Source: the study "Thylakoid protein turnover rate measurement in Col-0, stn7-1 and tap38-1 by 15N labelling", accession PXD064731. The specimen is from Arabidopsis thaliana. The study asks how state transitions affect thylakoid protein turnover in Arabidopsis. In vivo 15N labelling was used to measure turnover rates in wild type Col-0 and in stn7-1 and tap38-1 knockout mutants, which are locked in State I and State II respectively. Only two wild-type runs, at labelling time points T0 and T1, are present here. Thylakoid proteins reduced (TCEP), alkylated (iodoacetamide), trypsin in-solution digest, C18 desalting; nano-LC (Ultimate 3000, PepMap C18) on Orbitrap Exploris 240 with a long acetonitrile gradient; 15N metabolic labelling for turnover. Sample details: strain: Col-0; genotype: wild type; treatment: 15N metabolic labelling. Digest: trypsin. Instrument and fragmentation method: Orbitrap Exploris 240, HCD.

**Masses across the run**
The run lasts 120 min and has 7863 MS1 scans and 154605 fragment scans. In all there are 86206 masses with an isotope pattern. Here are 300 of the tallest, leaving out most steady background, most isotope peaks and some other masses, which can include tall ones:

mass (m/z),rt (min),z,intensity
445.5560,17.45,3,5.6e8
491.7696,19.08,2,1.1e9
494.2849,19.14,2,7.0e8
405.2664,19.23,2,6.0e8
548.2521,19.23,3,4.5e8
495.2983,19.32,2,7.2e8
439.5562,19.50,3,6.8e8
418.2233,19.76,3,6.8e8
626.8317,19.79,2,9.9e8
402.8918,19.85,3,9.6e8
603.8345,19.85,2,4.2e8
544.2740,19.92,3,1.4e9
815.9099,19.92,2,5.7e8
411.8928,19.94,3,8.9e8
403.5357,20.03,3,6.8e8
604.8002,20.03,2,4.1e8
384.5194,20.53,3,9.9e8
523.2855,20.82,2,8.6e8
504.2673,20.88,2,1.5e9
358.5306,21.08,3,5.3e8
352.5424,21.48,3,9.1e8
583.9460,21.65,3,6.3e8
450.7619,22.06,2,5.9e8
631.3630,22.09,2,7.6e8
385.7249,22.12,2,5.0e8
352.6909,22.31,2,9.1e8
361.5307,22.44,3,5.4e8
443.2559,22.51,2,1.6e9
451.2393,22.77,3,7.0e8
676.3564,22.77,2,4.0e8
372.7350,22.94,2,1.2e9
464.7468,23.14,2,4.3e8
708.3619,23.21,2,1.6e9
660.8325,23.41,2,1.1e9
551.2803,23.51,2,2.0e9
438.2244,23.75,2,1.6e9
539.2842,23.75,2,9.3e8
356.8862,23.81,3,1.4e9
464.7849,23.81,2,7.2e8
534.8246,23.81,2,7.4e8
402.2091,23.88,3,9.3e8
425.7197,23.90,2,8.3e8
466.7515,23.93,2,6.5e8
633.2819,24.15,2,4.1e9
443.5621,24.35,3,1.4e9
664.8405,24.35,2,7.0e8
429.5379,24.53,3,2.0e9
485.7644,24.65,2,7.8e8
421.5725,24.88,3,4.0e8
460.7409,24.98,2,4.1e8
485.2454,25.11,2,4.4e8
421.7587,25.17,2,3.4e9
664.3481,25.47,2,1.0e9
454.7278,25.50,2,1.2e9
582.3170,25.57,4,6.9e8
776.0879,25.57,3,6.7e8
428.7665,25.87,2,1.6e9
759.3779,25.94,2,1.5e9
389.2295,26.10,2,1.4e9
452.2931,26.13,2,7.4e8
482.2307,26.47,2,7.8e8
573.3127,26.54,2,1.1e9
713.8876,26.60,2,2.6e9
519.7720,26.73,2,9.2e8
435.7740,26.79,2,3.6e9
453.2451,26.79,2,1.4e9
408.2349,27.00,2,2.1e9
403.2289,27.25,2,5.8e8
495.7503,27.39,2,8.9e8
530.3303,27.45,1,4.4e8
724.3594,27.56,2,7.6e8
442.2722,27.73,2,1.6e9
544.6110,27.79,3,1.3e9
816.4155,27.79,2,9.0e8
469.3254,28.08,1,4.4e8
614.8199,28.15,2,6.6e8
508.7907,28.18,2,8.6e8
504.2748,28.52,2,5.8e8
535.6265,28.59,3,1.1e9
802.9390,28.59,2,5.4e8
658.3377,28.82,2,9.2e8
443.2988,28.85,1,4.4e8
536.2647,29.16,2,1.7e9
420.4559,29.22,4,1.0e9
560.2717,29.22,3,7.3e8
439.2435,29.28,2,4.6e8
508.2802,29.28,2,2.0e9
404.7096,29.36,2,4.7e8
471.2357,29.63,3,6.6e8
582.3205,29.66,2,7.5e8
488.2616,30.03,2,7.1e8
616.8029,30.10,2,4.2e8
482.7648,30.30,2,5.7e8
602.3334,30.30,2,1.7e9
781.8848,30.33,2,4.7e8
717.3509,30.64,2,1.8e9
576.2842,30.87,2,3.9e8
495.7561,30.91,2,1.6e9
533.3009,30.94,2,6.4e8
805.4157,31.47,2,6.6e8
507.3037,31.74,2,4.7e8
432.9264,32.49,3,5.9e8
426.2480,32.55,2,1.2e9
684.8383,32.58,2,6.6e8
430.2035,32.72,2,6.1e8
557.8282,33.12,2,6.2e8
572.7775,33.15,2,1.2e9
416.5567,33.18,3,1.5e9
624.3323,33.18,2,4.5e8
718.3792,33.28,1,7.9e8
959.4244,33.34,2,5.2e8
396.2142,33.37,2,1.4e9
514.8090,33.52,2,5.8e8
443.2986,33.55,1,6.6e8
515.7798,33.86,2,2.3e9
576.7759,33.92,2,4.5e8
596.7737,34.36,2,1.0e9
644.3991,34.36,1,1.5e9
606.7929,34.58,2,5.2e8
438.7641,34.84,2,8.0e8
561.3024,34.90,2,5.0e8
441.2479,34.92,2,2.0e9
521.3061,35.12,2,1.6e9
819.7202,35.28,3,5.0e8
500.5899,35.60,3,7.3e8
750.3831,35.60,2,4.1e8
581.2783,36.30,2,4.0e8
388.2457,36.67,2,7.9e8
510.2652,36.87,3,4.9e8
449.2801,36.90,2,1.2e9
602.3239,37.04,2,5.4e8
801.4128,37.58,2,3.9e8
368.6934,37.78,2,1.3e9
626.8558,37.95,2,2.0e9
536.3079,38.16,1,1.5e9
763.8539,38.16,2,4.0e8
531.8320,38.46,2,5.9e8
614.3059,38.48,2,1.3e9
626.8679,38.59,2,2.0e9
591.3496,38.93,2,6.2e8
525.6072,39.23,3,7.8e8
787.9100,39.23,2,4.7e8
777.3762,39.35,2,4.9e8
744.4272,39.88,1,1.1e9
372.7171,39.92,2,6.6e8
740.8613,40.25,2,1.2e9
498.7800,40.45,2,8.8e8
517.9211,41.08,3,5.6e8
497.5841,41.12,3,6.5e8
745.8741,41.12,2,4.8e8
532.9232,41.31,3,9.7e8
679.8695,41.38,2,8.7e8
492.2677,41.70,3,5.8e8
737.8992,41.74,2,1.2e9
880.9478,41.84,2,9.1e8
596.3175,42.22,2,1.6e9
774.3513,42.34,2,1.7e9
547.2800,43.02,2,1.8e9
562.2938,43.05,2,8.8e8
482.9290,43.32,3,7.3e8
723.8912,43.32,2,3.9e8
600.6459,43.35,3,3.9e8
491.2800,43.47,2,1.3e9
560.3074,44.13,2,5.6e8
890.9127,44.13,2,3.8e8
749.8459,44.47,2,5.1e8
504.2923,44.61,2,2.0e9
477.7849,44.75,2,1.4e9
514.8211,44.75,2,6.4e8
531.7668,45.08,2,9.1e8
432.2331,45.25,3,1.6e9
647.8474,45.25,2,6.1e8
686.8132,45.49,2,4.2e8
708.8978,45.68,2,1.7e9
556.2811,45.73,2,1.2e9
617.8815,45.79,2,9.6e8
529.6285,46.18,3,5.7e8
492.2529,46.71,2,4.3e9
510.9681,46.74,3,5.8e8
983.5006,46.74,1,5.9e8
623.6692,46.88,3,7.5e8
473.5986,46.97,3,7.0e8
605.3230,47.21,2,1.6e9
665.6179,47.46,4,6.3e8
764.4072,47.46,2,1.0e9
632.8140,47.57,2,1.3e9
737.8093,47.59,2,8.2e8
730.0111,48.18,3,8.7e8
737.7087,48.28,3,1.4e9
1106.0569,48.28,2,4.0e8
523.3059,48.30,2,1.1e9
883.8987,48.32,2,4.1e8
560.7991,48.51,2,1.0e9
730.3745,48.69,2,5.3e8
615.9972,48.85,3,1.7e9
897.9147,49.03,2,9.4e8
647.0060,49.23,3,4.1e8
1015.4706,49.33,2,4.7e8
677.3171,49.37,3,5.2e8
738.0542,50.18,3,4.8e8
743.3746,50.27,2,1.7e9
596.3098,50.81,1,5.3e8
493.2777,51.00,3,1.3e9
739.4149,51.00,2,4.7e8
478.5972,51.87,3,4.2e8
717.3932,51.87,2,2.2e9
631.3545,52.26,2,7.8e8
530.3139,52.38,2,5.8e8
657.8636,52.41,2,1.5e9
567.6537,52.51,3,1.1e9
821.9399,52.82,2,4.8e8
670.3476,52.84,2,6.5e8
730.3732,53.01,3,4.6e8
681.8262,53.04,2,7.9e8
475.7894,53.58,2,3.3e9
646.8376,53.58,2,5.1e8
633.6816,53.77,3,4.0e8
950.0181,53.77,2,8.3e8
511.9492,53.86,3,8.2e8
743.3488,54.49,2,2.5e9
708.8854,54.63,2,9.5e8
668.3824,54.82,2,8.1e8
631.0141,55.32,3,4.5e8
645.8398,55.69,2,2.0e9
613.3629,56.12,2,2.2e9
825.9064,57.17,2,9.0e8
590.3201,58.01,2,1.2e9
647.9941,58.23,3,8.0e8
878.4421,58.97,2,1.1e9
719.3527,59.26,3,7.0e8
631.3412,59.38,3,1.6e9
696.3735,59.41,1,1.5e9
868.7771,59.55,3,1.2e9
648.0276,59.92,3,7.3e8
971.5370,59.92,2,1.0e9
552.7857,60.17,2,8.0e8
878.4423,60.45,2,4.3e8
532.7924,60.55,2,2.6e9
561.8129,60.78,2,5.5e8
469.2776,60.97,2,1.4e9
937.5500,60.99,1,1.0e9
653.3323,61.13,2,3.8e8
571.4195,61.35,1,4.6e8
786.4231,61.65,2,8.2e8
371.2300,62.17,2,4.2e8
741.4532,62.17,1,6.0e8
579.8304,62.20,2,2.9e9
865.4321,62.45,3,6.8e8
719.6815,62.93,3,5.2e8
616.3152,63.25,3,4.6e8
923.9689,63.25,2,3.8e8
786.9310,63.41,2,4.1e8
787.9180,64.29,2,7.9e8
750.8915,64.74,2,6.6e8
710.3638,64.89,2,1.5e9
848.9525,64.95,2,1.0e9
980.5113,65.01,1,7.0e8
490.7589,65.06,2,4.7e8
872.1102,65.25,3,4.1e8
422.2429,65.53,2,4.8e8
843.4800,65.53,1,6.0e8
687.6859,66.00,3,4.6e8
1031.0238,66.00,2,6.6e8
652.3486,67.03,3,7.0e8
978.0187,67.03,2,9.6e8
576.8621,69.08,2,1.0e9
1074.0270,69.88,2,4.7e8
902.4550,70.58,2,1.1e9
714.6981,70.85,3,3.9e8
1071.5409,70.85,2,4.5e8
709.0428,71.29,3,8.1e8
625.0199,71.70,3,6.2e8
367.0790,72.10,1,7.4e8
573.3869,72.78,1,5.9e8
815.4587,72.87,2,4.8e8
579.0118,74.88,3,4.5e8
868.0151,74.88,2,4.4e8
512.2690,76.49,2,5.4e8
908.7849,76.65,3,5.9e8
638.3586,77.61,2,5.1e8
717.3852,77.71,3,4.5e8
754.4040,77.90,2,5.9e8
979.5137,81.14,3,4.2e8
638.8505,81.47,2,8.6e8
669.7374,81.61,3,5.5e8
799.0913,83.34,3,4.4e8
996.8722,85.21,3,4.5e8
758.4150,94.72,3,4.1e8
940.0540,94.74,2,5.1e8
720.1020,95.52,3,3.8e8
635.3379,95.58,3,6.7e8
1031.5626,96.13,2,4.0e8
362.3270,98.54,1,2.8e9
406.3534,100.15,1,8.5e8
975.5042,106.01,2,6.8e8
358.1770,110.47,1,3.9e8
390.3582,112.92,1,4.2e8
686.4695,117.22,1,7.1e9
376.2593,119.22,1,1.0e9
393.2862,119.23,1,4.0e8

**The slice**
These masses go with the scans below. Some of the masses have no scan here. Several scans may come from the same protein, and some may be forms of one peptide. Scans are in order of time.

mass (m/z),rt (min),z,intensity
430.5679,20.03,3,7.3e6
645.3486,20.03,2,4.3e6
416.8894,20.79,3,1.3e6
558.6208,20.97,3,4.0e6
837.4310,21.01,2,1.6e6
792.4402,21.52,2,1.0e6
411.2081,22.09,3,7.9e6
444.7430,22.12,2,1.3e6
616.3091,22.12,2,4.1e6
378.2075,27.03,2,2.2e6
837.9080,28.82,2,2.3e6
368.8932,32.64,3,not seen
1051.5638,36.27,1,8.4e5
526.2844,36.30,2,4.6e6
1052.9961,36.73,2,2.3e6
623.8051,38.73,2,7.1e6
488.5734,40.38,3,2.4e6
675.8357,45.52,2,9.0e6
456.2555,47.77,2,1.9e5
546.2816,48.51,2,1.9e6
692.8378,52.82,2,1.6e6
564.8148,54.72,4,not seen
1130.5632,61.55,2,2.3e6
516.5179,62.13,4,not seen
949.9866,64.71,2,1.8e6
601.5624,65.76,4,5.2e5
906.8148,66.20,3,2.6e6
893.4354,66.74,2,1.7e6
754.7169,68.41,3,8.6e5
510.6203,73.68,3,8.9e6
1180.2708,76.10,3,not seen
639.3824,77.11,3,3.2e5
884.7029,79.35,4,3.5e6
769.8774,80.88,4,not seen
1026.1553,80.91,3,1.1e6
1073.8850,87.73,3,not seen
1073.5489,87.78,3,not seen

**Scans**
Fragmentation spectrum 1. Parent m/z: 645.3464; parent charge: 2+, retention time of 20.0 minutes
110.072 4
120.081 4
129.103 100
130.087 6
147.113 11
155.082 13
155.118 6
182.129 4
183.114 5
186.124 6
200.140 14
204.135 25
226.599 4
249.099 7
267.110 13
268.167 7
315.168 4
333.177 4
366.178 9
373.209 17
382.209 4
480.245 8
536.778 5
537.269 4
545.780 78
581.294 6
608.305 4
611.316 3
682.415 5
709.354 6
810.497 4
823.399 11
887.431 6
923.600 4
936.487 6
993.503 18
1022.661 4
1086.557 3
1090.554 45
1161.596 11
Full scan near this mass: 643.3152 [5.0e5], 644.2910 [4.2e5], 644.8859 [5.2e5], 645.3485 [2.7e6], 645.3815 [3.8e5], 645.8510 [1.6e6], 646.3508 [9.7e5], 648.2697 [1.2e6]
Matched peaks: {"147.113": "y1 +K", "204.135": "y2 +G", "333.177": "y3 +E", "480.245": "y4 +F", "608.305": "y5 +Q", "709.354": "y6 +T", "823.399": "y7 +N", "936.487": "y8 +L", "993.503": "y9 +G", "1090.554": "y10 +P", "545.780": "y10++", "1161.596": "y11 +A", "581.294": "y11++", "200.140": "b2 +KA", "1086.557": "b10", "129.103": "y1-H2O", "130.087": "y1-NH3", "186.124": "y2-H2O", "315.168": "y3-H2O", "536.778": "y10-H2O++", "537.269": "y10-NH3++", "182.129": "b2-H2O", "183.114": "b2-NH3", "155.082": "int. PG", "268.167": "int. PGL", "382.209": "int. PGLN", "611.316": "int. PGLNTQ", "120.081": "immonium F"}
Best match: KAPGLNTQFEGK
Probability: 99%
Next best: none
Protein: Tetratricopeptide repeat (TPR)-like superfamily protein (At1g78915, F4IBX5)

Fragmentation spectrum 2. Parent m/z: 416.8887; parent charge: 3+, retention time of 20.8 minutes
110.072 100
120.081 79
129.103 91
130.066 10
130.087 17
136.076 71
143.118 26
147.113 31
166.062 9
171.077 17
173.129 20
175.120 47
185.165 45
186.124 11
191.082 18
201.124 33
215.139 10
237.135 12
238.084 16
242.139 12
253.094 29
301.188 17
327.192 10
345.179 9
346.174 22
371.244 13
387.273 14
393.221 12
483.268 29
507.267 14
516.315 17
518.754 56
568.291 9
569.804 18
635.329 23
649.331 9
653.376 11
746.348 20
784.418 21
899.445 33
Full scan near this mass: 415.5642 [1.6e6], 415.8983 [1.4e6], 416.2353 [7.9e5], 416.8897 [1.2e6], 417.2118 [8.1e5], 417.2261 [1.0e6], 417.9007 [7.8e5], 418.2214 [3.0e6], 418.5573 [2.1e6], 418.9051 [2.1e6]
Matched peaks: {"175.120": "y1 +R", "387.273": "y3 +LV", "516.315": "y4 +E", "653.376": "y5 +H", "327.192": "y5++", "784.418": "y6 +M", "899.445": "y7 +D", "518.754": "y8++ +H", "346.174": "y8+++", "568.291": "y9++ +V", "185.165": "a2", "110.072": "immonium H"}
Best match: IVHDMHELVR
Probability: 99%
Next best: none
Protein: Monogalactosyldiacylglycerol synthase 1, chloroplastic (MGD1, O81770)

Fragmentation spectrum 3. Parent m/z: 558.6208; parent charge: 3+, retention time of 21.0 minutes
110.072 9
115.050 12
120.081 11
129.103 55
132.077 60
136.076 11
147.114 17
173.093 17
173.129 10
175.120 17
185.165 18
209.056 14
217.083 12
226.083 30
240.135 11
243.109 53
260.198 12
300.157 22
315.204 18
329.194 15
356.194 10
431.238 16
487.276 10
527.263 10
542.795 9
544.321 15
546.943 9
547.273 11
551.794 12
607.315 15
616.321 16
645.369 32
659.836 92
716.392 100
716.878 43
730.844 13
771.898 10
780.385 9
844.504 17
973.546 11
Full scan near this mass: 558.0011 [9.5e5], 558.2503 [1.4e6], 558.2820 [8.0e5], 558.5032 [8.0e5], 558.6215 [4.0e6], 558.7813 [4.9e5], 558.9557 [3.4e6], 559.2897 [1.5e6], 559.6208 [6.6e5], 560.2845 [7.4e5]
Matched peaks: {"175.120": "y1 +R", "431.238": "y3 +QQ", "544.321": "y4 +L", "645.369": "y5 +T", "844.504": "y7 +KA", "973.546": "y8 +E", "487.276": "y8++", "551.794": "y9++ +E", "616.321": "y10++ +E", "659.836": "y11++ +S", "243.109": "b2 +NQ", "356.194": "b3 +I", "542.795": "y9-H2O++", "607.315": "y10-H2O++", "771.898": "y13-NH3++", "226.083": "b2-NH3", "173.093": "int. AT", "217.083": "int. SE"}
Best match: NQISEEEKATLQQR
Probability: 99%
Next best: none
Protein: Tetratricopeptide repeat (TPR)-like superfamily protein (At1g78915, F4IBX5)

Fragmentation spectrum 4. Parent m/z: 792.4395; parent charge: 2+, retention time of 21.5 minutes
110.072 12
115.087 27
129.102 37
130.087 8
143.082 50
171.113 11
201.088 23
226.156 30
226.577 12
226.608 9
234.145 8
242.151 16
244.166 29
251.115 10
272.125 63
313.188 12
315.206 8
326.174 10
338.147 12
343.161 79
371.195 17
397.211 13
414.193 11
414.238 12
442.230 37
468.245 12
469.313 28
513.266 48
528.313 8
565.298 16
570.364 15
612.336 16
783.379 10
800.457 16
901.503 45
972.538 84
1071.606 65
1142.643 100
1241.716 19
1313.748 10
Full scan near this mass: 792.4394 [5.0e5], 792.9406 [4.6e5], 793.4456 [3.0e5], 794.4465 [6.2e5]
Matched peaks: {"244.166": "y2 +PK", "469.313": "y4 +PK", "570.364": "y5 +T", "800.457": "y7 +TE", "901.503": "y8 +T", "972.538": "y9 +A", "1071.606": "y10 +V", "1142.643": "y11 +A", "1241.716": "y12 +V", "143.082": "b2 +AA", "272.125": "b3 +E", "343.161": "b4 +A", "442.230": "b5 +V", "513.266": "b6 +A", "612.336": "b7 +V", "129.102": "y1-H2O", "130.087": "y1-NH3", "226.156": "y2-H2O", "115.087": "a2", "414.238": "a5", "171.113": "int. AV", "201.088": "int. AE", "242.151": "int. AVA", "371.195": "int. AEAV"}
Best match: AAEAVAVATTETPKPK
Probability: 99%
Next best: none
Protein: Gamma carbonic anhydrase-like 2, mitochondrial (GAMMACAL2, Q9SMN1)

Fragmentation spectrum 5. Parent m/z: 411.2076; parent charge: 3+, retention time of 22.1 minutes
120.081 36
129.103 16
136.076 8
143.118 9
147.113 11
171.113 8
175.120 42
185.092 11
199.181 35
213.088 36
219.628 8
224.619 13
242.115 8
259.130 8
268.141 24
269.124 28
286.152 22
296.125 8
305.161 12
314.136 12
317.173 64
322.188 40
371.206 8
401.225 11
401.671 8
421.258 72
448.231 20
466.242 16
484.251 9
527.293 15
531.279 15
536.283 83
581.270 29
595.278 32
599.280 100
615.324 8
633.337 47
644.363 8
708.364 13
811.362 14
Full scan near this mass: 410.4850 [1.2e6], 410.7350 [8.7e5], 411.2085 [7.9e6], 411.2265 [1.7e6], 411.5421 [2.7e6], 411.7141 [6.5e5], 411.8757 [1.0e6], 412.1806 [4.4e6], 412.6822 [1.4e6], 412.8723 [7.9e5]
Matched peaks: {"175.120": "y1 +R", "322.188": "y2 +F", "421.258": "y3 +V", "536.283": "y4 +D", "633.337": "y5 +P", "317.173": "y5++", "286.152": "b2 +ER", "484.251": "b4 +PT", "599.280": "b5 +D", "811.362": "b7 +PD", "305.161": "y2-NH3", "615.324": "y5-H2O", "268.141": "b2-H2O", "269.124": "b2-NH3", "466.242": "b4-H2O", "581.270": "b5-H2O", "185.092": "int. DP-CO", "213.088": "int. DP", "296.125": "int. PTD-H2O", "314.136": "int. PTD", "120.081": "immonium F"}
Best match: ERPTDPDVFR
Probability: 99%
Next best: none
Protein: Tetratricopeptide repeat (TPR)-like superfamily protein (At1g78915, F4IBX5)

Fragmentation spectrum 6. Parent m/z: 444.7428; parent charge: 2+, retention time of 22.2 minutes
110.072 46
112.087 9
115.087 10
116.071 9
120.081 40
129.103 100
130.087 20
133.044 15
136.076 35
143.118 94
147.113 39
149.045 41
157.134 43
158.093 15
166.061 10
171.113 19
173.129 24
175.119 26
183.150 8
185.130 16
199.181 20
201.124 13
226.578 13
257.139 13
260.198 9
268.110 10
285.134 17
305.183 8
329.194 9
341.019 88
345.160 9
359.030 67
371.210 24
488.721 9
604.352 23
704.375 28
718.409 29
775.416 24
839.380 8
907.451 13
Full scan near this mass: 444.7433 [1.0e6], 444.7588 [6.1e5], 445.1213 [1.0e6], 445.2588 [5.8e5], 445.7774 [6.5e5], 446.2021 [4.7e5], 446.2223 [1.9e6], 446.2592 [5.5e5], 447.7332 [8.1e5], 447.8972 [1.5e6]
Matched peaks: {"147.113": "y1 +K", "260.198": "y2 +L", "604.352": "y5 +ALC[+57.0215]", "371.210": "y6++ +H", "285.134": "b2 +FH", "129.103": "y1-H2O", "130.087": "y1-NH3", "257.139": "a2", "345.160": "int. ALC[+57.0215]", "110.072": "immonium H", "120.081": "immonium F", "133.044": "immonium C(cam)"}
Best match: FHALC[+57.0215]LK
Probability: 95%
Next best: none
Protein: AP-2 complex subunit alpha-2 (ALPHAC-AD, Q8LPK4) (or a close relative)

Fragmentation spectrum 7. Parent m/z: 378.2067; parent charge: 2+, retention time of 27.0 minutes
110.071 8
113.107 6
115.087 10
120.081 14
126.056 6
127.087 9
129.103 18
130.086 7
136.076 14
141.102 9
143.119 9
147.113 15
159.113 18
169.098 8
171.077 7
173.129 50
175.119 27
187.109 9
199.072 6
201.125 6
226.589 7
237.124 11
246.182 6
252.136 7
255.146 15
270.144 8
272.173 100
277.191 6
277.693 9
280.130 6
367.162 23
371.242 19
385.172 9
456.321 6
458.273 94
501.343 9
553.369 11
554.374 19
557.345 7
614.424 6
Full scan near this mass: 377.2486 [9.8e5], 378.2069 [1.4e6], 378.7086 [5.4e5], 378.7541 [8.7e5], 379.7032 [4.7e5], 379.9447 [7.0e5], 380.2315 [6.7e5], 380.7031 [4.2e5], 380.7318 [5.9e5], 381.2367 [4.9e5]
Matched peaks: {"175.119": "y1 +R", "272.173": "y2 +P", "371.242": "y3 +V", "458.273": "y4 +S", "557.345": "y5 +V", "199.072": "b2 +[-17.0265]-QS", "385.172": "b4 +VS", "255.146": "y2-NH3", "280.130": "b3-H2O", "367.162": "b4-H2O", "171.077": "a2", "270.144": "a3", "159.113": "int. SV-CO", "169.098": "int. SV-H2O", "187.109": "int. SV"}
Best match: [-17.0265]-QSVSVPR
Probability: 99%
Next best: none
Protein: Tetratricopeptide repeat (TPR)-like superfamily protein (At1g78915, F4IBX5)

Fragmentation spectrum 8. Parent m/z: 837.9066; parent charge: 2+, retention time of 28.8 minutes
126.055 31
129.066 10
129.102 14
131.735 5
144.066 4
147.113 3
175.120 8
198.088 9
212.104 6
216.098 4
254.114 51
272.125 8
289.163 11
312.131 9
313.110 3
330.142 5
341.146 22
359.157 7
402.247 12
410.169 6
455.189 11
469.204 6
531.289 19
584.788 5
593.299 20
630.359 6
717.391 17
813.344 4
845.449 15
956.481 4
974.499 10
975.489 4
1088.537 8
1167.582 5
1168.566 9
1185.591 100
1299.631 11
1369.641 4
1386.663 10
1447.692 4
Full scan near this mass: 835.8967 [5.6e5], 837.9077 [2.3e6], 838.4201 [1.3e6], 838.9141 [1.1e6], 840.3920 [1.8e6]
Matched peaks: {"147.113": "y1 +K", "1447.692": "y11", "129.102": "y1-H2O"}
Best match: VQEEEKIREEEEK
Probability: 45%
Next best: DGVSVPRGDSVVEC[+57.0215]AK, 20%; another sequence or form, 35%
More than one sequence is compatible with the scan.
Protein: Transcription factor GTE6 (GTE6, Q9FT54), if the peptide is right

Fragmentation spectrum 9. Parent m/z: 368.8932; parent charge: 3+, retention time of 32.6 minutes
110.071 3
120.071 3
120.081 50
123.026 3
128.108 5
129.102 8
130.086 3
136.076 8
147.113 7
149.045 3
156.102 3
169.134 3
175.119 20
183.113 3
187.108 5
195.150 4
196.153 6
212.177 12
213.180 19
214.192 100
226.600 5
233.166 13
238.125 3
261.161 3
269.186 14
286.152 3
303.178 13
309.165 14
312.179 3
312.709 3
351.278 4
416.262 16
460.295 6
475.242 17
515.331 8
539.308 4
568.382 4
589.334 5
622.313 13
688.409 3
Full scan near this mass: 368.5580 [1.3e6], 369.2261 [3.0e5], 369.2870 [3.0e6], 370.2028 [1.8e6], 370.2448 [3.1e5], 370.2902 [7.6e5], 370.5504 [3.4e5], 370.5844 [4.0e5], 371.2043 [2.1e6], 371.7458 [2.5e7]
Matched peaks: {"175.119": "y1 +R", "303.178": "y2 +Q", "416.262": "y3 +L", "515.331": "y4 +V", "460.295": "b4", "589.334": "b5 +E", "688.409": "b6 +V", "286.152": "y2-NH3", "183.113": "b2-NH3", "120.081": "immonium F"}
Best match: KALFEVLQR via the M+1 peak
Probability: 99%
Next best: none
Protein: AP-2 complex subunit alpha-2 (ALPHAC-AD, Q8LPK4) (or a close relative)

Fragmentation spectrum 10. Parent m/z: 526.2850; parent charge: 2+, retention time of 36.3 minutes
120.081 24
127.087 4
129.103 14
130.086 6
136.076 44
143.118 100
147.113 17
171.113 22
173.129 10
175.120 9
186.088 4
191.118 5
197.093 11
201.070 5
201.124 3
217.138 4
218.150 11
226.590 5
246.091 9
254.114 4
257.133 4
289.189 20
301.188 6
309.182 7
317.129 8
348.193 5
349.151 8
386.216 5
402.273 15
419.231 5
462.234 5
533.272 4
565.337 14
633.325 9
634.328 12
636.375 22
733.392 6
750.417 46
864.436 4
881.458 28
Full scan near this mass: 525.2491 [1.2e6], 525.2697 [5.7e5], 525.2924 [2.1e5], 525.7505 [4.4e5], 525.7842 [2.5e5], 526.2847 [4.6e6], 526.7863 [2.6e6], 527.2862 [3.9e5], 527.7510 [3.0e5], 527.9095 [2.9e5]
Matched peaks: {"147.113": "y1 +K", "218.150": "y2 +A", "289.189": "y3 +A", "402.273": "y4 +L", "565.337": "y5 +Y", "636.375": "y6 +A", "750.417": "y7 +N", "881.458": "y8 +M", "171.113": "b2 +GL", "129.103": "y1-H2O", "130.086": "y1-NH3", "201.124": "y2-NH3", "733.392": "y7-NH3", "864.436": "y8-NH3", "143.118": "a2", "186.088": "int. NA", "246.091": "int. MN", "317.129": "int. MNA", "348.193": "int. AYL", "349.151": "int. NAY", "419.231": "int. AYLA", "462.234": "int. NAYL", "136.076": "immonium Y"}
Best match: GLMNAYLAAK
Probability: 99%
Next best: none
Protein: Tetratricopeptide repeat (TPR)-like superfamily protein (At1g78915, F4IBX5)

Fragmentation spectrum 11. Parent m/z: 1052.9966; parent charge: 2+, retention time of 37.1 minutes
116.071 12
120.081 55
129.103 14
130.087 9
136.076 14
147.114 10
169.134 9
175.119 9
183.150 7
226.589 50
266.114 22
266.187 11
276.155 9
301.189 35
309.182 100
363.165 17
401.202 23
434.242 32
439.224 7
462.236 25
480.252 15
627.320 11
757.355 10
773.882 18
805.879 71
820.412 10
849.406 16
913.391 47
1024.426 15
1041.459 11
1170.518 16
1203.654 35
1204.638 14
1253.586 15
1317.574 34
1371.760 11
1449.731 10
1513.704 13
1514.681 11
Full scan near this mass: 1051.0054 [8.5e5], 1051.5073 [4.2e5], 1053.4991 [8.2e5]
Matched peaks: none
Best match: not identified

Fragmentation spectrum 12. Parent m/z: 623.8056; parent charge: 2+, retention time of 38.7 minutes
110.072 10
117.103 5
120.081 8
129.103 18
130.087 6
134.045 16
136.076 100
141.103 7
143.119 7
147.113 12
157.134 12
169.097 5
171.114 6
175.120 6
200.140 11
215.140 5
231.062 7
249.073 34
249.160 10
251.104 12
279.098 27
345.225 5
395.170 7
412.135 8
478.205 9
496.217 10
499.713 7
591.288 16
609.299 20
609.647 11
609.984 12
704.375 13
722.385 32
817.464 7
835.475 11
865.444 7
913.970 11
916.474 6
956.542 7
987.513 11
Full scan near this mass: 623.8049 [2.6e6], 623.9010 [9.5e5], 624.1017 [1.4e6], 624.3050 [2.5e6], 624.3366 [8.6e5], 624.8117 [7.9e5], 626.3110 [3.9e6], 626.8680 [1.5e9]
Matched peaks: {"175.120": "y1 +R", "345.225": "y3 +GL", "916.474": "y8", "987.513": "y9 +A"}
Best match: VC[+57.0215]AELDVDGLR
Probability: 90%
Next best: none
Protein: Magnesium-chelatase subunit ChlI-2, chloroplastic (CHLI2, Q5XF33)

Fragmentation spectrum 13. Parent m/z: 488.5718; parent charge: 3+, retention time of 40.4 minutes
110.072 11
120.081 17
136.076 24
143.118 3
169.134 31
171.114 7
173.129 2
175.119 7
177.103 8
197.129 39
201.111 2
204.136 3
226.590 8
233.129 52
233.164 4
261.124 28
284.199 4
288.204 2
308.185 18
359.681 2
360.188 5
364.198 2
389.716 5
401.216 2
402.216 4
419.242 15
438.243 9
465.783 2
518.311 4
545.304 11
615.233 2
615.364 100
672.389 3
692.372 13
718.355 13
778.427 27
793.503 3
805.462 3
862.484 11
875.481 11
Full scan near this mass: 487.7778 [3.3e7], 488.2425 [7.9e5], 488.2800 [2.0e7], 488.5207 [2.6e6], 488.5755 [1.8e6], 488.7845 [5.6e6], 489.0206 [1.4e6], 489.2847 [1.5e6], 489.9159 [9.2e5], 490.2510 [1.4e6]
Matched peaks: none
Best match: not identified

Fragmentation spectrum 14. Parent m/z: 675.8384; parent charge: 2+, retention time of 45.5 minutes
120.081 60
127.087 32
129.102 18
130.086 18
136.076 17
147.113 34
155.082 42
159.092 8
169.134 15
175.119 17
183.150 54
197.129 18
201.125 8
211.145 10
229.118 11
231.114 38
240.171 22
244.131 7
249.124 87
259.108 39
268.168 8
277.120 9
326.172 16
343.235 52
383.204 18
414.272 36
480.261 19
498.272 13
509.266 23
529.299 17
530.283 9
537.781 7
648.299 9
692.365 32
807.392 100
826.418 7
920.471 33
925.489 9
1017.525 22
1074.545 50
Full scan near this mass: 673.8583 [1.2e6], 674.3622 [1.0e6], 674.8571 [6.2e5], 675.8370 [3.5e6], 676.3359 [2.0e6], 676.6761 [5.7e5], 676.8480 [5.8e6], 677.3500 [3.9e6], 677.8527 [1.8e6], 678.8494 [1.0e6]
Matched peaks: {"147.113": "y1 +K", "343.235": "y3 +PV", "414.272": "y4 +A", "529.299": "y5 +D", "692.365": "y6 +Y", "807.392": "y7 +D", "920.471": "y8 +I", "1017.525": "y9 +P", "509.266": "y9++", "1074.545": "y10 +G", "537.781": "y10++", "277.120": "b2 +EF", "129.102": "y1-H2O", "130.086": "y1-NH3", "259.108": "b2-H2O", "249.124": "a2", "127.087": "int. GP-CO", "155.082": "int. GP", "169.134": "int. PV-CO", "183.150": "int. PI-CO", "197.129": "int. PV", "201.125": "int. ID-CO", "211.145": "int. PI", "229.118": "int. ID", "268.168": "int. GPI", "326.172": "int. PID", "120.081": "immonium F", "136.076": "immonium Y"}
Best match: EFGPIDYDAPVK
Probability: 99%
Next best: none
Protein: Tetratricopeptide repeat (TPR)-like superfamily protein (At1g78915, F4IBX5)

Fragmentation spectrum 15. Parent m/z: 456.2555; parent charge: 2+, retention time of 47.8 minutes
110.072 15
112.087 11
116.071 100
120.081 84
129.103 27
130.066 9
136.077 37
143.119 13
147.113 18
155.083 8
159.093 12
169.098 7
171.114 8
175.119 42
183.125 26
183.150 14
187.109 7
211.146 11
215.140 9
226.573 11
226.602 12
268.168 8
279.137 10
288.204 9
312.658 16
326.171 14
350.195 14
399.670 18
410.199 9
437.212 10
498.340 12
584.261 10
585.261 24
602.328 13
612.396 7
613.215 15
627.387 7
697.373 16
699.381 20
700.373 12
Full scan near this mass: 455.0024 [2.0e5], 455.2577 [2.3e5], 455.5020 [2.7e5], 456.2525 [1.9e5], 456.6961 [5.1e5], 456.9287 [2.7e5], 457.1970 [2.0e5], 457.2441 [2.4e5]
Matched peaks: {"116.071": "y1 +P", "215.140": "y2 +V", "437.212": "b4", "697.373": "b6 +IF", "110.072": "immonium H", "120.081": "immonium F"}
Best match: EHGIIFVP
Probability: 90%
Next best: none
Protein: Ribosomal L18p/L5e family protein (C24_LOCUS13284, A0A5S9XEB4)

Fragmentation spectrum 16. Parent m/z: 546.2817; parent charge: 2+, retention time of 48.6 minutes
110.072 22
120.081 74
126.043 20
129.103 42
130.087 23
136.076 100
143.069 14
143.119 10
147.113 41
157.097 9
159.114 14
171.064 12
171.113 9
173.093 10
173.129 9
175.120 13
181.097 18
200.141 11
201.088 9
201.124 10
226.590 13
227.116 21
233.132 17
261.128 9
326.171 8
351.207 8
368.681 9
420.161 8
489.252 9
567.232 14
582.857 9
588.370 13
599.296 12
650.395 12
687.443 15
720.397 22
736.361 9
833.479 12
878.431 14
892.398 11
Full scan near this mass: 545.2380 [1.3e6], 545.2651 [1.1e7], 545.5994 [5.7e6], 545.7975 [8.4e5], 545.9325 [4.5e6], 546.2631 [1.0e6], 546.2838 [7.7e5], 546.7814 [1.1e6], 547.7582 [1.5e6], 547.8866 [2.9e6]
Matched peaks: none
Best match: not identified

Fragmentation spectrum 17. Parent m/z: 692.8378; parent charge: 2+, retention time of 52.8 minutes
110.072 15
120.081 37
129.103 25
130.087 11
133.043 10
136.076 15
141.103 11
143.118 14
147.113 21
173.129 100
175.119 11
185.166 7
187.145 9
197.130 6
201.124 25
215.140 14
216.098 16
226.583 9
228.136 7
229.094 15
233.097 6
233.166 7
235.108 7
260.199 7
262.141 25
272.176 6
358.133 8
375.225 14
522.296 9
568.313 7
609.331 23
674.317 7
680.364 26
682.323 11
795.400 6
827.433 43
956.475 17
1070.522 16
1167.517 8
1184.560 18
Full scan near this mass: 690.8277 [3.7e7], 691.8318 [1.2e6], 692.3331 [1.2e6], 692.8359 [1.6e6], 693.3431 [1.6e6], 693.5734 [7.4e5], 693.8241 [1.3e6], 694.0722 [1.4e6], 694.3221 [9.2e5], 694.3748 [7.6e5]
Matched peaks: {"147.113": "y1 +K", "262.141": "y2 +D", "375.225": "y3 +I", "522.296": "y4 +F", "609.331": "y5 +S", "680.364": "y6 +A", "827.433": "y7 +F", "956.475": "y8 +Q[+0.9840]", "1070.522": "y9 +N", "1184.560": "y10 +N", "201.124": "b2 +SL", "129.103": "y1-H2O", "130.087": "y1-NH3", "173.129": "a2", "228.136": "int. LN", "229.094": "int. NN", "235.108": "int. SF", "120.081": "immonium F"}
Best match: SLNNQ[+0.9840]FASFIDK
Probability: 95%
Next best: none
Protein: Keratin, type II cytoskeletal 1 (KRT1, P04264, Homo sapiens) (or a close relative), a common contaminant

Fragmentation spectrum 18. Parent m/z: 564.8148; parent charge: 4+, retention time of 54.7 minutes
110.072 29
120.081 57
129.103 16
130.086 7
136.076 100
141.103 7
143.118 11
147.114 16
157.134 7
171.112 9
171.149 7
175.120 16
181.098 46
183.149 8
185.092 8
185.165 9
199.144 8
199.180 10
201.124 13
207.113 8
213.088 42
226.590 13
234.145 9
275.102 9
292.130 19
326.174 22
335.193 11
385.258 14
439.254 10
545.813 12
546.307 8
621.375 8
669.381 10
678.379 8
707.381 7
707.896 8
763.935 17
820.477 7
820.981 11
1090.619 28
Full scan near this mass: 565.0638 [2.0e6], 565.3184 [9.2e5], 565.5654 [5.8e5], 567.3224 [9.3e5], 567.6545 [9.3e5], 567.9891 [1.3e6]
Matched peaks: {"175.120": "y1 +R", "385.258": "y3 +PL", "621.375": "y5 +HV", "1090.619": "y9", "545.813": "y9++", "707.381": "y12++ +SVH", "763.935": "y13++ +I", "820.477": "y14++ +I", "292.130": "b2 +YQ", "275.102": "b2-NH3", "185.092": "int. PD-CO", "201.124": "int. IS", "213.088": "int. PD", "326.174": "int. PDI", "439.254": "int. PDII", "110.072": "immonium H", "136.076": "immonium Y", "820.981": "y14++ isotope"}
Best match: YQPDIIISVHPLMQHVPLR
Probability: 90%
Next best: none
Protein: Monogalactosyldiacylglycerol synthase 1, chloroplastic (MGD1, O81770)

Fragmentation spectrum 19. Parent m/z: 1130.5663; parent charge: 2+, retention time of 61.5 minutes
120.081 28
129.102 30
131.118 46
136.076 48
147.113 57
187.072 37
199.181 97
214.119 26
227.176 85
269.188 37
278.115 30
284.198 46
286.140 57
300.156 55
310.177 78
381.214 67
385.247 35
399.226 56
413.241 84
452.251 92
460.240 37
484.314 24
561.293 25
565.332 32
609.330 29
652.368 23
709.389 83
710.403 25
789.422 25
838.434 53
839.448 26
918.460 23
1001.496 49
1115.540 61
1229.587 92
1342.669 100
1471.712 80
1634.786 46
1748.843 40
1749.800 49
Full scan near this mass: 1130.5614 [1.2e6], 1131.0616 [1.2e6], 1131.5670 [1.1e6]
Matched peaks: {"147.113": "y1 +K", "310.177": "y2 +Y", "381.214": "y3 +A", "452.251": "y4 +A", "565.332": "y5 +I", "652.368": "y6 +S", "709.389": "y7 +G", "838.434": "y8 +E", "1001.496": "y9 +Y", "1115.540": "y10 +N", "1229.587": "y11 +N", "1342.669": "y12 +L", "1471.712": "y13 +E", "1634.786": "y14 +Y", "227.176": "b2 +LL", "284.198": "b3 +G", "413.241": "b4 +E", "789.422": "b7 +VNY", "918.460": "b8 +E", "129.102": "y1-H2O", "609.330": "b6-NH3", "199.181": "a2", "385.247": "a4", "187.072": "int. GE", "214.119": "int. VN", "278.115": "int. NY", "286.140": "int. GEV", "300.156": "int. LGE", "399.226": "int. LGEV", "136.076": "immonium Y"}
Best match: LLGEVNYELNNYEGSIAAYK
Probability: 99%
Next best: none
Protein: Tetratricopeptide repeat (TPR)-like superfamily protein (At1g78915, F4IBX5)

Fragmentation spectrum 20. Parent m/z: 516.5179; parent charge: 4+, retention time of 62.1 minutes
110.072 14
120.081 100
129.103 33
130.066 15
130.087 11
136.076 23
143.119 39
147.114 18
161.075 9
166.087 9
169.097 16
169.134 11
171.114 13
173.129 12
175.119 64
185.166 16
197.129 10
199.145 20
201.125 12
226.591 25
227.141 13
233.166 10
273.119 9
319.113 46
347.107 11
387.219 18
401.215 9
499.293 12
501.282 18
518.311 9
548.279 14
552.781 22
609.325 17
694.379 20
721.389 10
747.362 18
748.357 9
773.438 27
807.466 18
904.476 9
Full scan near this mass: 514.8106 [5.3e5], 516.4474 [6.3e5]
Matched peaks: {"175.119": "y1 +R", "401.215": "y3 +PE", "548.279": "y4 +F", "773.438": "y6 +PK", "387.219": "y6++", "904.476": "y7 +M", "552.781": "y9++ +AE", "609.325": "y10++ +L", "501.282": "b5", "747.362": "b7 +MD", "169.097": "b2-NH3", "120.081": "immonium F"}
Best match: KGPAFMDVLAEMPKFPER
Probability: 99%
Next best: none
Protein: AP-2 complex subunit alpha-2 (ALPHAC-AD, Q8LPK4) (or a close relative)

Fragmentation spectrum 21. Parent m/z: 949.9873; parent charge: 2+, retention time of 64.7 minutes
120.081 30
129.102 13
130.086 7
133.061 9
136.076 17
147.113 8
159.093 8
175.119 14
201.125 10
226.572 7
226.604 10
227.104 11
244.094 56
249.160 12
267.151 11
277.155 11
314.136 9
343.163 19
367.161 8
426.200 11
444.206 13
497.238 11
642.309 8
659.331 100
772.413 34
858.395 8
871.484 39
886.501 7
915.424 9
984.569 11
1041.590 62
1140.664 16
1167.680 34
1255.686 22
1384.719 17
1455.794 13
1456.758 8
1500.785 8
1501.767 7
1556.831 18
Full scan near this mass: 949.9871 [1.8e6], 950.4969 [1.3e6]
Matched peaks: {"175.119": "y1 +R", "659.331": "y5", "772.413": "y6 +I", "871.484": "y7 +V", "984.569": "y8 +I", "1041.590": "y9 +G", "1140.664": "y10 +V", "1255.686": "y11 +D", "1384.719": "y12 +E", "244.094": "b2 +DQ", "343.163": "b3 +V", "444.206": "b4 +T", "642.309": "y5-NH3", "426.200": "b4-H2O", "497.238": "b5-H2O", "201.125": "int. VT"}
Best match: DQVTAEDVGIVIPNC[+57.0215]LR
Probability: 99%
Next best: none
Protein: Magnesium-chelatase subunit ChlI-2, chloroplastic (CHLI2, Q5XF33)

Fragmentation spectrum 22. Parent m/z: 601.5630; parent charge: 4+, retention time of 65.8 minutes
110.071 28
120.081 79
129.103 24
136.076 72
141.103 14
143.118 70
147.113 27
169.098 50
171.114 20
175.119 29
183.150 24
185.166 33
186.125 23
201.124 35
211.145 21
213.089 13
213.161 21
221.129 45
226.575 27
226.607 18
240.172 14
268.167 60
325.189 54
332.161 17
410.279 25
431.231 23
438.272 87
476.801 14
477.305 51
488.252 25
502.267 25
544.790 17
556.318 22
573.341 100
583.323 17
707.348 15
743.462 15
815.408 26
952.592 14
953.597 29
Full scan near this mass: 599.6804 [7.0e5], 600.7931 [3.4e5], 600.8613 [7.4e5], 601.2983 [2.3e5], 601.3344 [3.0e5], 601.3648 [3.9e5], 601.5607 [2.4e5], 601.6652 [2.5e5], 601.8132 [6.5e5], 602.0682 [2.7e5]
Matched peaks: {"147.113": "y1 +K", "815.408": "y6", "707.348": "y11++", "213.161": "b2 +IV", "129.103": "y1-H2O", "185.166": "a2", "110.071": "immonium H", "120.081": "immonium F"}
Best match: IVFTTVITDLSTC[+57.0215]HPTWFHK
Probability: 60%
Next best: another sequence or form, 40%
Protein: Monogalactosyldiacylglycerol synthase 1, chloroplastic (MGD1, O81770), if the peptide is right

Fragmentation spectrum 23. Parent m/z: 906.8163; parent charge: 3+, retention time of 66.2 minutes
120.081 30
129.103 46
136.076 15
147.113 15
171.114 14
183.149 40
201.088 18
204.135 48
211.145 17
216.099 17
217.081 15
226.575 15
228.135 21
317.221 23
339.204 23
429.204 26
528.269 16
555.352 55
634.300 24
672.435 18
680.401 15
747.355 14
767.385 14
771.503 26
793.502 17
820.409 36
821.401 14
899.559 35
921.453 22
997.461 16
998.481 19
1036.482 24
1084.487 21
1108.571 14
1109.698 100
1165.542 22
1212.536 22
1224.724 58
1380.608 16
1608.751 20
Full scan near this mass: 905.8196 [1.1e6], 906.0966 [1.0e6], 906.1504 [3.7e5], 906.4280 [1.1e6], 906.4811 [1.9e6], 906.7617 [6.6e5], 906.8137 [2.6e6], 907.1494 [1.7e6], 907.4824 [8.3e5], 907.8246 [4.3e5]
Matched peaks: {"147.113": "y1 +K", "204.135": "y2 +G", "317.221": "y3 +L", "672.435": "y6 +ELL", "771.503": "y7 +V", "899.559": "y8 +Q", "1109.698": "y10 +PI", "555.352": "y10++", "1224.724": "y11 +D", "634.300": "b6", "820.409": "b8 +SV", "921.453": "b9 +T", "1036.482": "b10 +D", "1380.608": "b13 +ETN", "747.355": "b14++ +L", "129.103": "y1-H2O", "171.114": "int. LG", "183.149": "int. PI-CO", "211.145": "int. PI", "216.099": "int. TN", "217.081": "int. TD", "228.135": "int. NL", "339.204": "int. PIQ", "680.401": "int. PIQVEL"}
Best match: KTSTTDSVTDETNLDPIQVELLLGK via the M+1 peak
Probability: 99%
Next best: none
Protein: Tetratricopeptide repeat (TPR)-like superfamily protein (At1g78915, F4IBX5)

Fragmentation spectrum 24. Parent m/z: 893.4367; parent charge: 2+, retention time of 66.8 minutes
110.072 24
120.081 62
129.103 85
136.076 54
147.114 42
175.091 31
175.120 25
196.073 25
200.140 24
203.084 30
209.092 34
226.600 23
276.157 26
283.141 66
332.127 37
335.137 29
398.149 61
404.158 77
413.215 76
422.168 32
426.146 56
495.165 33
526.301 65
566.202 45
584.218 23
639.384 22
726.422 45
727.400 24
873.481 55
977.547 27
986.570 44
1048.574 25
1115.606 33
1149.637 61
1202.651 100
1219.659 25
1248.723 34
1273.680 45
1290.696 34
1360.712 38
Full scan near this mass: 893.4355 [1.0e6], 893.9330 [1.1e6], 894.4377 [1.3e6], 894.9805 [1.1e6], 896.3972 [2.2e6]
Matched peaks: {"147.114": "y1 +K", "276.157": "y2 +E", "413.215": "y3 +H", "526.301": "y4 +L", "639.384": "y5 +I", "726.422": "y6 +S", "873.481": "y7 +F", "986.570": "y8 +L", "1115.606": "y9 +E", "1202.651": "y10 +S", "1273.680": "y11 +A", "1360.712": "y12 +S", "209.092": "b2 +[-17.0265]-QP", "426.146": "b4 +GC[+57.0215]", "584.218": "b6 +SA", "129.103": "y1-H2O", "495.165": "b5-H2O", "566.202": "b6-H2O", "398.149": "a4", "110.072": "immonium H", "120.081": "immonium F"}
Best match: [-17.0265]-QPGC[+57.0215]SASELFSILHEK
Probability: 99%
Next best: none
Protein: AP-2 complex subunit alpha-2 (ALPHAC-AD, Q8LPK4) (or a close relative)

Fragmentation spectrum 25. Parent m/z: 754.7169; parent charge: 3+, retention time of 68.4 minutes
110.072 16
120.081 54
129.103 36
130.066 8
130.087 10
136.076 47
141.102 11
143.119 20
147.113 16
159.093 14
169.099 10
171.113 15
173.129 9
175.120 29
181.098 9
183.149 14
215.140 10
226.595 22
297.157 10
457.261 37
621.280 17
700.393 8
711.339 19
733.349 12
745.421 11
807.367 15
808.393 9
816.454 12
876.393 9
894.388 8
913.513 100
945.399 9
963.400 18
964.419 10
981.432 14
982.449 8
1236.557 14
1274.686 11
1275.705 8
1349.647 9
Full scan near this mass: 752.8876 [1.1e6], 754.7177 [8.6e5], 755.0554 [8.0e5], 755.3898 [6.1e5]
Matched peaks: {"175.120": "y1 +R", "745.421": "y6", "816.454": "y7 +A", "913.513": "y8 +P", "457.261": "y8++", "621.280": "b6", "807.367": "b7 +W", "894.388": "b8 +S", "981.432": "b9 +S", "1236.557": "b12 +PTG", "1349.647": "b13 +L", "876.393": "b8-H2O", "963.400": "b9-H2O", "141.102": "int. PA-CO", "143.119": "int. GL-CO", "169.099": "int. PA", "171.113": "int. GL", "215.140": "int. TL", "297.157": "int. PAQ", "110.072": "immonium H", "159.093": "immonium W"}
Best match: C[+39.9949]VVHAAWSSPTGLPAQTLIDR
Probability: 35%
Next best: another sequence or form, 65%
Protein: Gamma carbonic anhydrase-like 2, mitochondrial (GAMMACAL2, Q9SMN1), if the peptide is right

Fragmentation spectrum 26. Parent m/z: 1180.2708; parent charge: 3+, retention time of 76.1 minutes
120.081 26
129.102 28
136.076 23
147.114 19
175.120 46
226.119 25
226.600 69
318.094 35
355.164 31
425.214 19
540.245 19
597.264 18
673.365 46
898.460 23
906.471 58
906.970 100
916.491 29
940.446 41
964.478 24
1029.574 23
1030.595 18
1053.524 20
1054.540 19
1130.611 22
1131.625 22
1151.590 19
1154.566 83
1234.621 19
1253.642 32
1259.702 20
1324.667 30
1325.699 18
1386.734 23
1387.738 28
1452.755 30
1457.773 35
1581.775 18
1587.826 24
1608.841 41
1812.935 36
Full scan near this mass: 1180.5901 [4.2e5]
Matched peaks: {"175.120": "y1 +R", "425.214": "y3 +YS", "540.245": "y4 +D", "597.264": "y5 +G", "940.446": "y8 +TEL", "1053.524": "y9 +L", "1154.566": "y10 +T", "1253.642": "y11 +V", "1324.667": "y12 +A", "1452.755": "y14 +GA", "1581.775": "y15 +E", "1234.621": "b11", "120.081": "immonium F", "136.076": "immonium Y"}
Best match: LKEFETTLNGTPQDQAALEGAAVTLTELGDYSR
Probability: 90%
Next best: none
Protein: Tetratricopeptide repeat (TPR)-like superfamily protein (At1g78915, F4IBX5)

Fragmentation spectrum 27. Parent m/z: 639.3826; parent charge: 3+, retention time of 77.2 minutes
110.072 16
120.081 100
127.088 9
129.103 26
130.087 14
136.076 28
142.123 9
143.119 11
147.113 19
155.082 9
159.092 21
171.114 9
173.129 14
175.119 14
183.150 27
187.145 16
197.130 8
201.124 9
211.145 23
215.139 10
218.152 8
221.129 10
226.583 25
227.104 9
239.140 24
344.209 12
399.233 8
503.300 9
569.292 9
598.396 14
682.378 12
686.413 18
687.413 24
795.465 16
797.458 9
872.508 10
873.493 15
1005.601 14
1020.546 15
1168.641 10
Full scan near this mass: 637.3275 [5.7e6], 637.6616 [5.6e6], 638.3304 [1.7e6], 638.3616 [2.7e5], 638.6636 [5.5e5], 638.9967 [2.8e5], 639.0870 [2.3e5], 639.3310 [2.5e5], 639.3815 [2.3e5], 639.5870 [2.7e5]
Matched peaks: {"147.113": "y1 +K", "218.152": "y2 +A", "569.292": "y5 +STY", "682.378": "y6 +L", "795.465": "y7 +L", "1005.601": "y9 +PI", "503.300": "y9++", "211.145": "b2 +LP", "129.103": "y1-H2O", "130.087": "y1-NH3", "201.124": "y2-NH3", "183.150": "a2", "136.076": "immonium Y"}
Best match: LPTVSTPTIPILLSTYAK via the M+1 peak
Probability: 90%
Next best: none
Protein: AP-2 complex subunit alpha-2 (ALPHAC-AD, Q8LPK4)

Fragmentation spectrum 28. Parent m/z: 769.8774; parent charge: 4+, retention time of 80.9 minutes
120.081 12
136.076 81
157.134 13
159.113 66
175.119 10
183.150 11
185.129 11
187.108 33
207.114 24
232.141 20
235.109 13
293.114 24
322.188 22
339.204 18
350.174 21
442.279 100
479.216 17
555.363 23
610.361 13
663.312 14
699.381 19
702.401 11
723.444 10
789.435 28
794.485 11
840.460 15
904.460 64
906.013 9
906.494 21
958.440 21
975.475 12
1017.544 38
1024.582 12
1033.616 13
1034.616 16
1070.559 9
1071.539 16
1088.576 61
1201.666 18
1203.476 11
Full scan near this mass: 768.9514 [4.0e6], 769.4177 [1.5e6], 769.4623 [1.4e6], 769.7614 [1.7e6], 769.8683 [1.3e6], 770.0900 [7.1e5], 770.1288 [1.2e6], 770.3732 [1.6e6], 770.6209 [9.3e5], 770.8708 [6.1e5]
Matched peaks: {"175.119": "y1 +R", "322.188": "y2 +F", "663.312": "y5 +PED", "958.440": "y8 +SAH", "235.109": "b2 +AY", "207.114": "a2", "120.081": "immonium F", "136.076": "immonium Y"}
Best match: AYSDWGHISDAIAVYDQLISAHPEDFR
Probability: 60%
Next best: another sequence or form, 40%
Protein: Tetratricopeptide repeat (TPR)-like superfamily protein (At1g78915, F4IBX5), if the peptide is right

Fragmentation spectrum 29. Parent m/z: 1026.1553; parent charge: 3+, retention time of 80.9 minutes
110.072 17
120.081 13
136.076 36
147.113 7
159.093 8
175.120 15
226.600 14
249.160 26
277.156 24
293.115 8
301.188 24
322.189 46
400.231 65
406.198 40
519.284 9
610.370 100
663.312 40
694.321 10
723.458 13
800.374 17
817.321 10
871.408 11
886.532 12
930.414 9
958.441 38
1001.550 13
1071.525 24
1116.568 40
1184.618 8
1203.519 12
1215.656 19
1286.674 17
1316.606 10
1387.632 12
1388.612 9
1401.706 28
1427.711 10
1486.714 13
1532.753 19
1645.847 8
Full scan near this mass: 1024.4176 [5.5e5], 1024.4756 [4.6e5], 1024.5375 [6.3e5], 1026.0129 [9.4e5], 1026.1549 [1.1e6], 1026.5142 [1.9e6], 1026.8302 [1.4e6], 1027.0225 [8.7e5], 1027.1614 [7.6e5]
Matched peaks: {"175.120": "y1 +R", "322.189": "y2 +F", "663.312": "y5 +PED", "800.374": "y6 +H", "871.408": "y7 +A", "958.441": "y8 +S", "1071.525": "y9 +I", "1184.618": "y10 +L", "1427.711": "y12 +DQ", "817.321": "b7", "930.414": "b8 +I", "1203.519": "b11 +SDA", "1316.606": "b12 +I", "1387.632": "b13 +A", "694.321": "b13++", "1486.714": "b14 +V", "110.072": "immonium H", "120.081": "immonium F", "136.076": "immonium Y", "159.093": "immonium W"}
Best match: AYSDWGHISDAIAVYDQLISAHPEDFR
Probability: 99%
Next best: none
Protein: Tetratricopeptide repeat (TPR)-like superfamily protein (At1g78915, F4IBX5)

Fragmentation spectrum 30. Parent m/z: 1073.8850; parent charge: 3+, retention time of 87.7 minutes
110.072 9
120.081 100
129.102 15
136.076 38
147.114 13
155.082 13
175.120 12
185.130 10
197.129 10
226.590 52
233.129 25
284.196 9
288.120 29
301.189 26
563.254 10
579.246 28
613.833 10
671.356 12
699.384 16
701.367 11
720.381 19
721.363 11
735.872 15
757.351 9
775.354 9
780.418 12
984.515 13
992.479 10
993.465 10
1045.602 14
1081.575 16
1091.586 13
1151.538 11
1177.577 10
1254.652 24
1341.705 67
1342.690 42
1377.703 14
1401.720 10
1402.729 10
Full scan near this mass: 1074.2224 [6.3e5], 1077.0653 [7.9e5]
Matched peaks: {"147.114": "y1 +K", "780.418": "y6", "1081.575": "y9 +STI", "1341.705": "y11 +PY", "671.356": "y11++", "185.130": "b2 +LA", "284.196": "b3 +V", "1091.586": "b11", "1254.652": "b12 +Y", "1401.720": "b13 +F", "701.367": "b13++", "129.102": "y1-H2O", "613.833": "y10-H2O++", "735.872": "b14-H2O++", "110.072": "immonium H", "120.081": "immonium F", "136.076": "immonium Y", "1402.729": "b13 isotope"}
Best match: LAVAINHLSGDYFSEFLPYSTIYLEVEK via the M+1 peak
Probability: 90%
Next best: none
Protein: Gamma carbonic anhydrase-like 2, mitochondrial (GAMMACAL2, Q9SMN1)

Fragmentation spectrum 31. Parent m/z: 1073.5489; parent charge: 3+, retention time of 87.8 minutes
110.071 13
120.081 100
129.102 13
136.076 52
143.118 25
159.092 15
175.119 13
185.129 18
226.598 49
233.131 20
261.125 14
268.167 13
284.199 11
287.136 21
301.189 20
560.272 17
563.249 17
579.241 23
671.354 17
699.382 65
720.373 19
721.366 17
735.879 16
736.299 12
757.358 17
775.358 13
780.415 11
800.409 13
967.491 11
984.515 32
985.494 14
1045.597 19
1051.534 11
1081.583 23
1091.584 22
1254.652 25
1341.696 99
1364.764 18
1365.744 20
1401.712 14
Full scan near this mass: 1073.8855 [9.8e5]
Matched peaks: {"780.415": "y6", "1081.583": "y9 +STI", "1341.696": "y11 +PY", "671.354": "y11++", "185.129": "b2 +LA", "284.199": "b3 +V", "1091.584": "b11", "1254.652": "b12 +Y", "1401.712": "b13 +F", "129.102": "y1-H2O", "735.879": "b14-H2O++", "800.409": "b15-H2O++", "233.131": "int. PY-CO", "261.125": "int. PY", "110.071": "immonium H", "120.081": "immonium F", "136.076": "immonium Y"}
Best match: LAVAINHLSGDYFSEFLPYSTIYLEVEK
Probability: 90%
Next best: none
Protein: Gamma carbonic anhydrase-like 2, mitochondrial (GAMMACAL2, Q9SMN1)

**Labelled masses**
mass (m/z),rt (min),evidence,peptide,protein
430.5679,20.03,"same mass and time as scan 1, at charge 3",KAPGLNTQFEGK,Tetratricopeptide repeat (TPR)-like superfamily protein (F4IBX5)
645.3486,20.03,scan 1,KAPGLNTQFEGK,Tetratricopeptide repeat (TPR)-like superfamily protein (F4IBX5)
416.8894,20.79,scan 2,IVHDMHELVR,MGD1
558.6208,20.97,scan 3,NQISEEEKATLQQR,Tetratricopeptide repeat (TPR)-like superfamily protein (F4IBX5)
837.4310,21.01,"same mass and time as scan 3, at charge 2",NQISEEEKATLQQR,Tetratricopeptide repeat (TPR)-like superfamily protein (F4IBX5)
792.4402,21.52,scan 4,AAEAVAVATTETPKPK,GAMMACAL2
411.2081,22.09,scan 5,ERPTDPDVFR,Tetratricopeptide repeat (TPR)-like superfamily protein (F4IBX5)
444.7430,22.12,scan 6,FHALC[+57.0215]LK,ALPHAC-AD (or a close relative)
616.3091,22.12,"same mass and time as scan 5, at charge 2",ERPTDPDVFR,Tetratricopeptide repeat (TPR)-like superfamily protein (F4IBX5)
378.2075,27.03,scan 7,[-17.0265]-QSVSVPR,Tetratricopeptide repeat (TPR)-like superfamily protein (F4IBX5)
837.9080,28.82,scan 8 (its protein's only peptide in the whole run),VQEEEKIREEEEK (only a guess),"GTE6, if the peptide is right (rests on one peptide)"
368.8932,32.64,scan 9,KALFEVLQR via the M+1 peak,ALPHAC-AD (or a close relative)
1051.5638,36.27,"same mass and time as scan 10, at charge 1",GLMNAYLAAK,Tetratricopeptide repeat (TPR)-like superfamily protein (F4IBX5)
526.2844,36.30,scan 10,GLMNAYLAAK,Tetratricopeptide repeat (TPR)-like superfamily protein (F4IBX5)
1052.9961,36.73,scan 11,unknown,-
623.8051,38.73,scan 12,VC[+57.0215]AELDVDGLR,CHLI2
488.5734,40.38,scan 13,unknown,-
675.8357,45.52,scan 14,EFGPIDYDAPVK,Tetratricopeptide repeat (TPR)-like superfamily protein (F4IBX5)
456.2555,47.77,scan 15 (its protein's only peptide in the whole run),EHGIIFVP,Ribosomal L18p/L5e family protein (A0A5S9XEB4) (rests on one peptide)
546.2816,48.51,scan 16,unknown,-
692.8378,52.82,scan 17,SLNNQ[+0.9840]FASFIDK,"KRT1 of Homo sapiens (or a close relative), a contaminant"
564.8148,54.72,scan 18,YQPDIIISVHPLMQHVPLR,MGD1
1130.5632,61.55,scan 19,LLGEVNYELNNYEGSIAAYK,Tetratricopeptide repeat (TPR)-like superfamily protein (F4IBX5)
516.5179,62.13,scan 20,KGPAFMDVLAEMPKFPER,ALPHAC-AD (or a close relative)
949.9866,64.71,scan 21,DQVTAEDVGIVIPNC[+57.0215]LR,CHLI2
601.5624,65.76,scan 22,IVFTTVITDLSTC[+57.0215]HPTWFHK (uncertain),"MGD1, if the peptide is right"
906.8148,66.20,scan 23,KTSTTDSVTDETNLDPIQVELLLGK via the M+1 peak,Tetratricopeptide repeat (TPR)-like superfamily protein (F4IBX5)
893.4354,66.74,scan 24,[-17.0265]-QPGC[+57.0215]SASELFSILHEK,ALPHAC-AD (or a close relative)
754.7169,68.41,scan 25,C[+39.9949]VVHAAWSSPTGLPAQTLIDR (only a guess),"GAMMACAL2, if the peptide is right"
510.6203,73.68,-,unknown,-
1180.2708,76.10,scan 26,LKEFETTLNGTPQDQAALEGAAVTLTELGDYSR,Tetratricopeptide repeat (TPR)-like superfamily protein (F4IBX5)
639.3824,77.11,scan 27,LPTVSTPTIPILLSTYAK via the M+1 peak,ALPHAC-AD
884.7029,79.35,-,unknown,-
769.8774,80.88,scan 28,AYSDWGHISDAIAVYDQLISAHPEDFR (uncertain),"Tetratricopeptide repeat (TPR)-like superfamily protein (F4IBX5), if the peptide is right"
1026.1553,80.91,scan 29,AYSDWGHISDAIAVYDQLISAHPEDFR,Tetratricopeptide repeat (TPR)-like superfamily protein (F4IBX5)
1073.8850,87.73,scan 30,LAVAINHLSGDYFSEFLPYSTIYLEVEK via the M+1 peak,GAMMACAL2
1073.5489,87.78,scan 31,LAVAINHLSGDYFSEFLPYSTIYLEVEK,GAMMACAL2

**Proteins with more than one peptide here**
- Scans 1, 3, 5, 7, 10, 14, 19, 23, 26 and 29: 10 peptides of Tetratricopeptide repeat (TPR)-like superfamily protein (At1g78915, F4IBX5). These scans cover residues 53-71, 102-113, 180-226, 237-266, 282-291 and 311-362 of its 405 residues. Scan 28 may belong here too.
- Scans 2 and 18: 2 peptides of Monogalactosyldiacylglycerol synthase 1, chloroplastic (MGD1, O81770). These scans cover residues 242-260 and 512-521 of its 533 residues. Scan 22 may belong here too.
- Scans 4, 30 and 31: 2 peptides of Gamma carbonic anhydrase-like 2, mitochondrial (GAMMACAL2, Q9SMN1). These scans cover residues 27-42 and 220-247 of its 256 residues. Scan 25 may belong here too.
- Scans 6, 9, 20, 24 and 27: 5 peptides of AP-2 complex subunit alpha-2 (ALPHAC-AD, Q8LPK4). These scans cover residues 271-279, 503-536, 580-597 and 740-746 of its 1013 residues. 4 of the peptides could also come from a close relative.
- Scans 12 and 21: 2 peptides of Magnesium-chelatase subunit ChlI-2, chloroplastic (CHLI2, Q5XF33). These scans cover residues 347-357 and 376-392 of its 418 residues.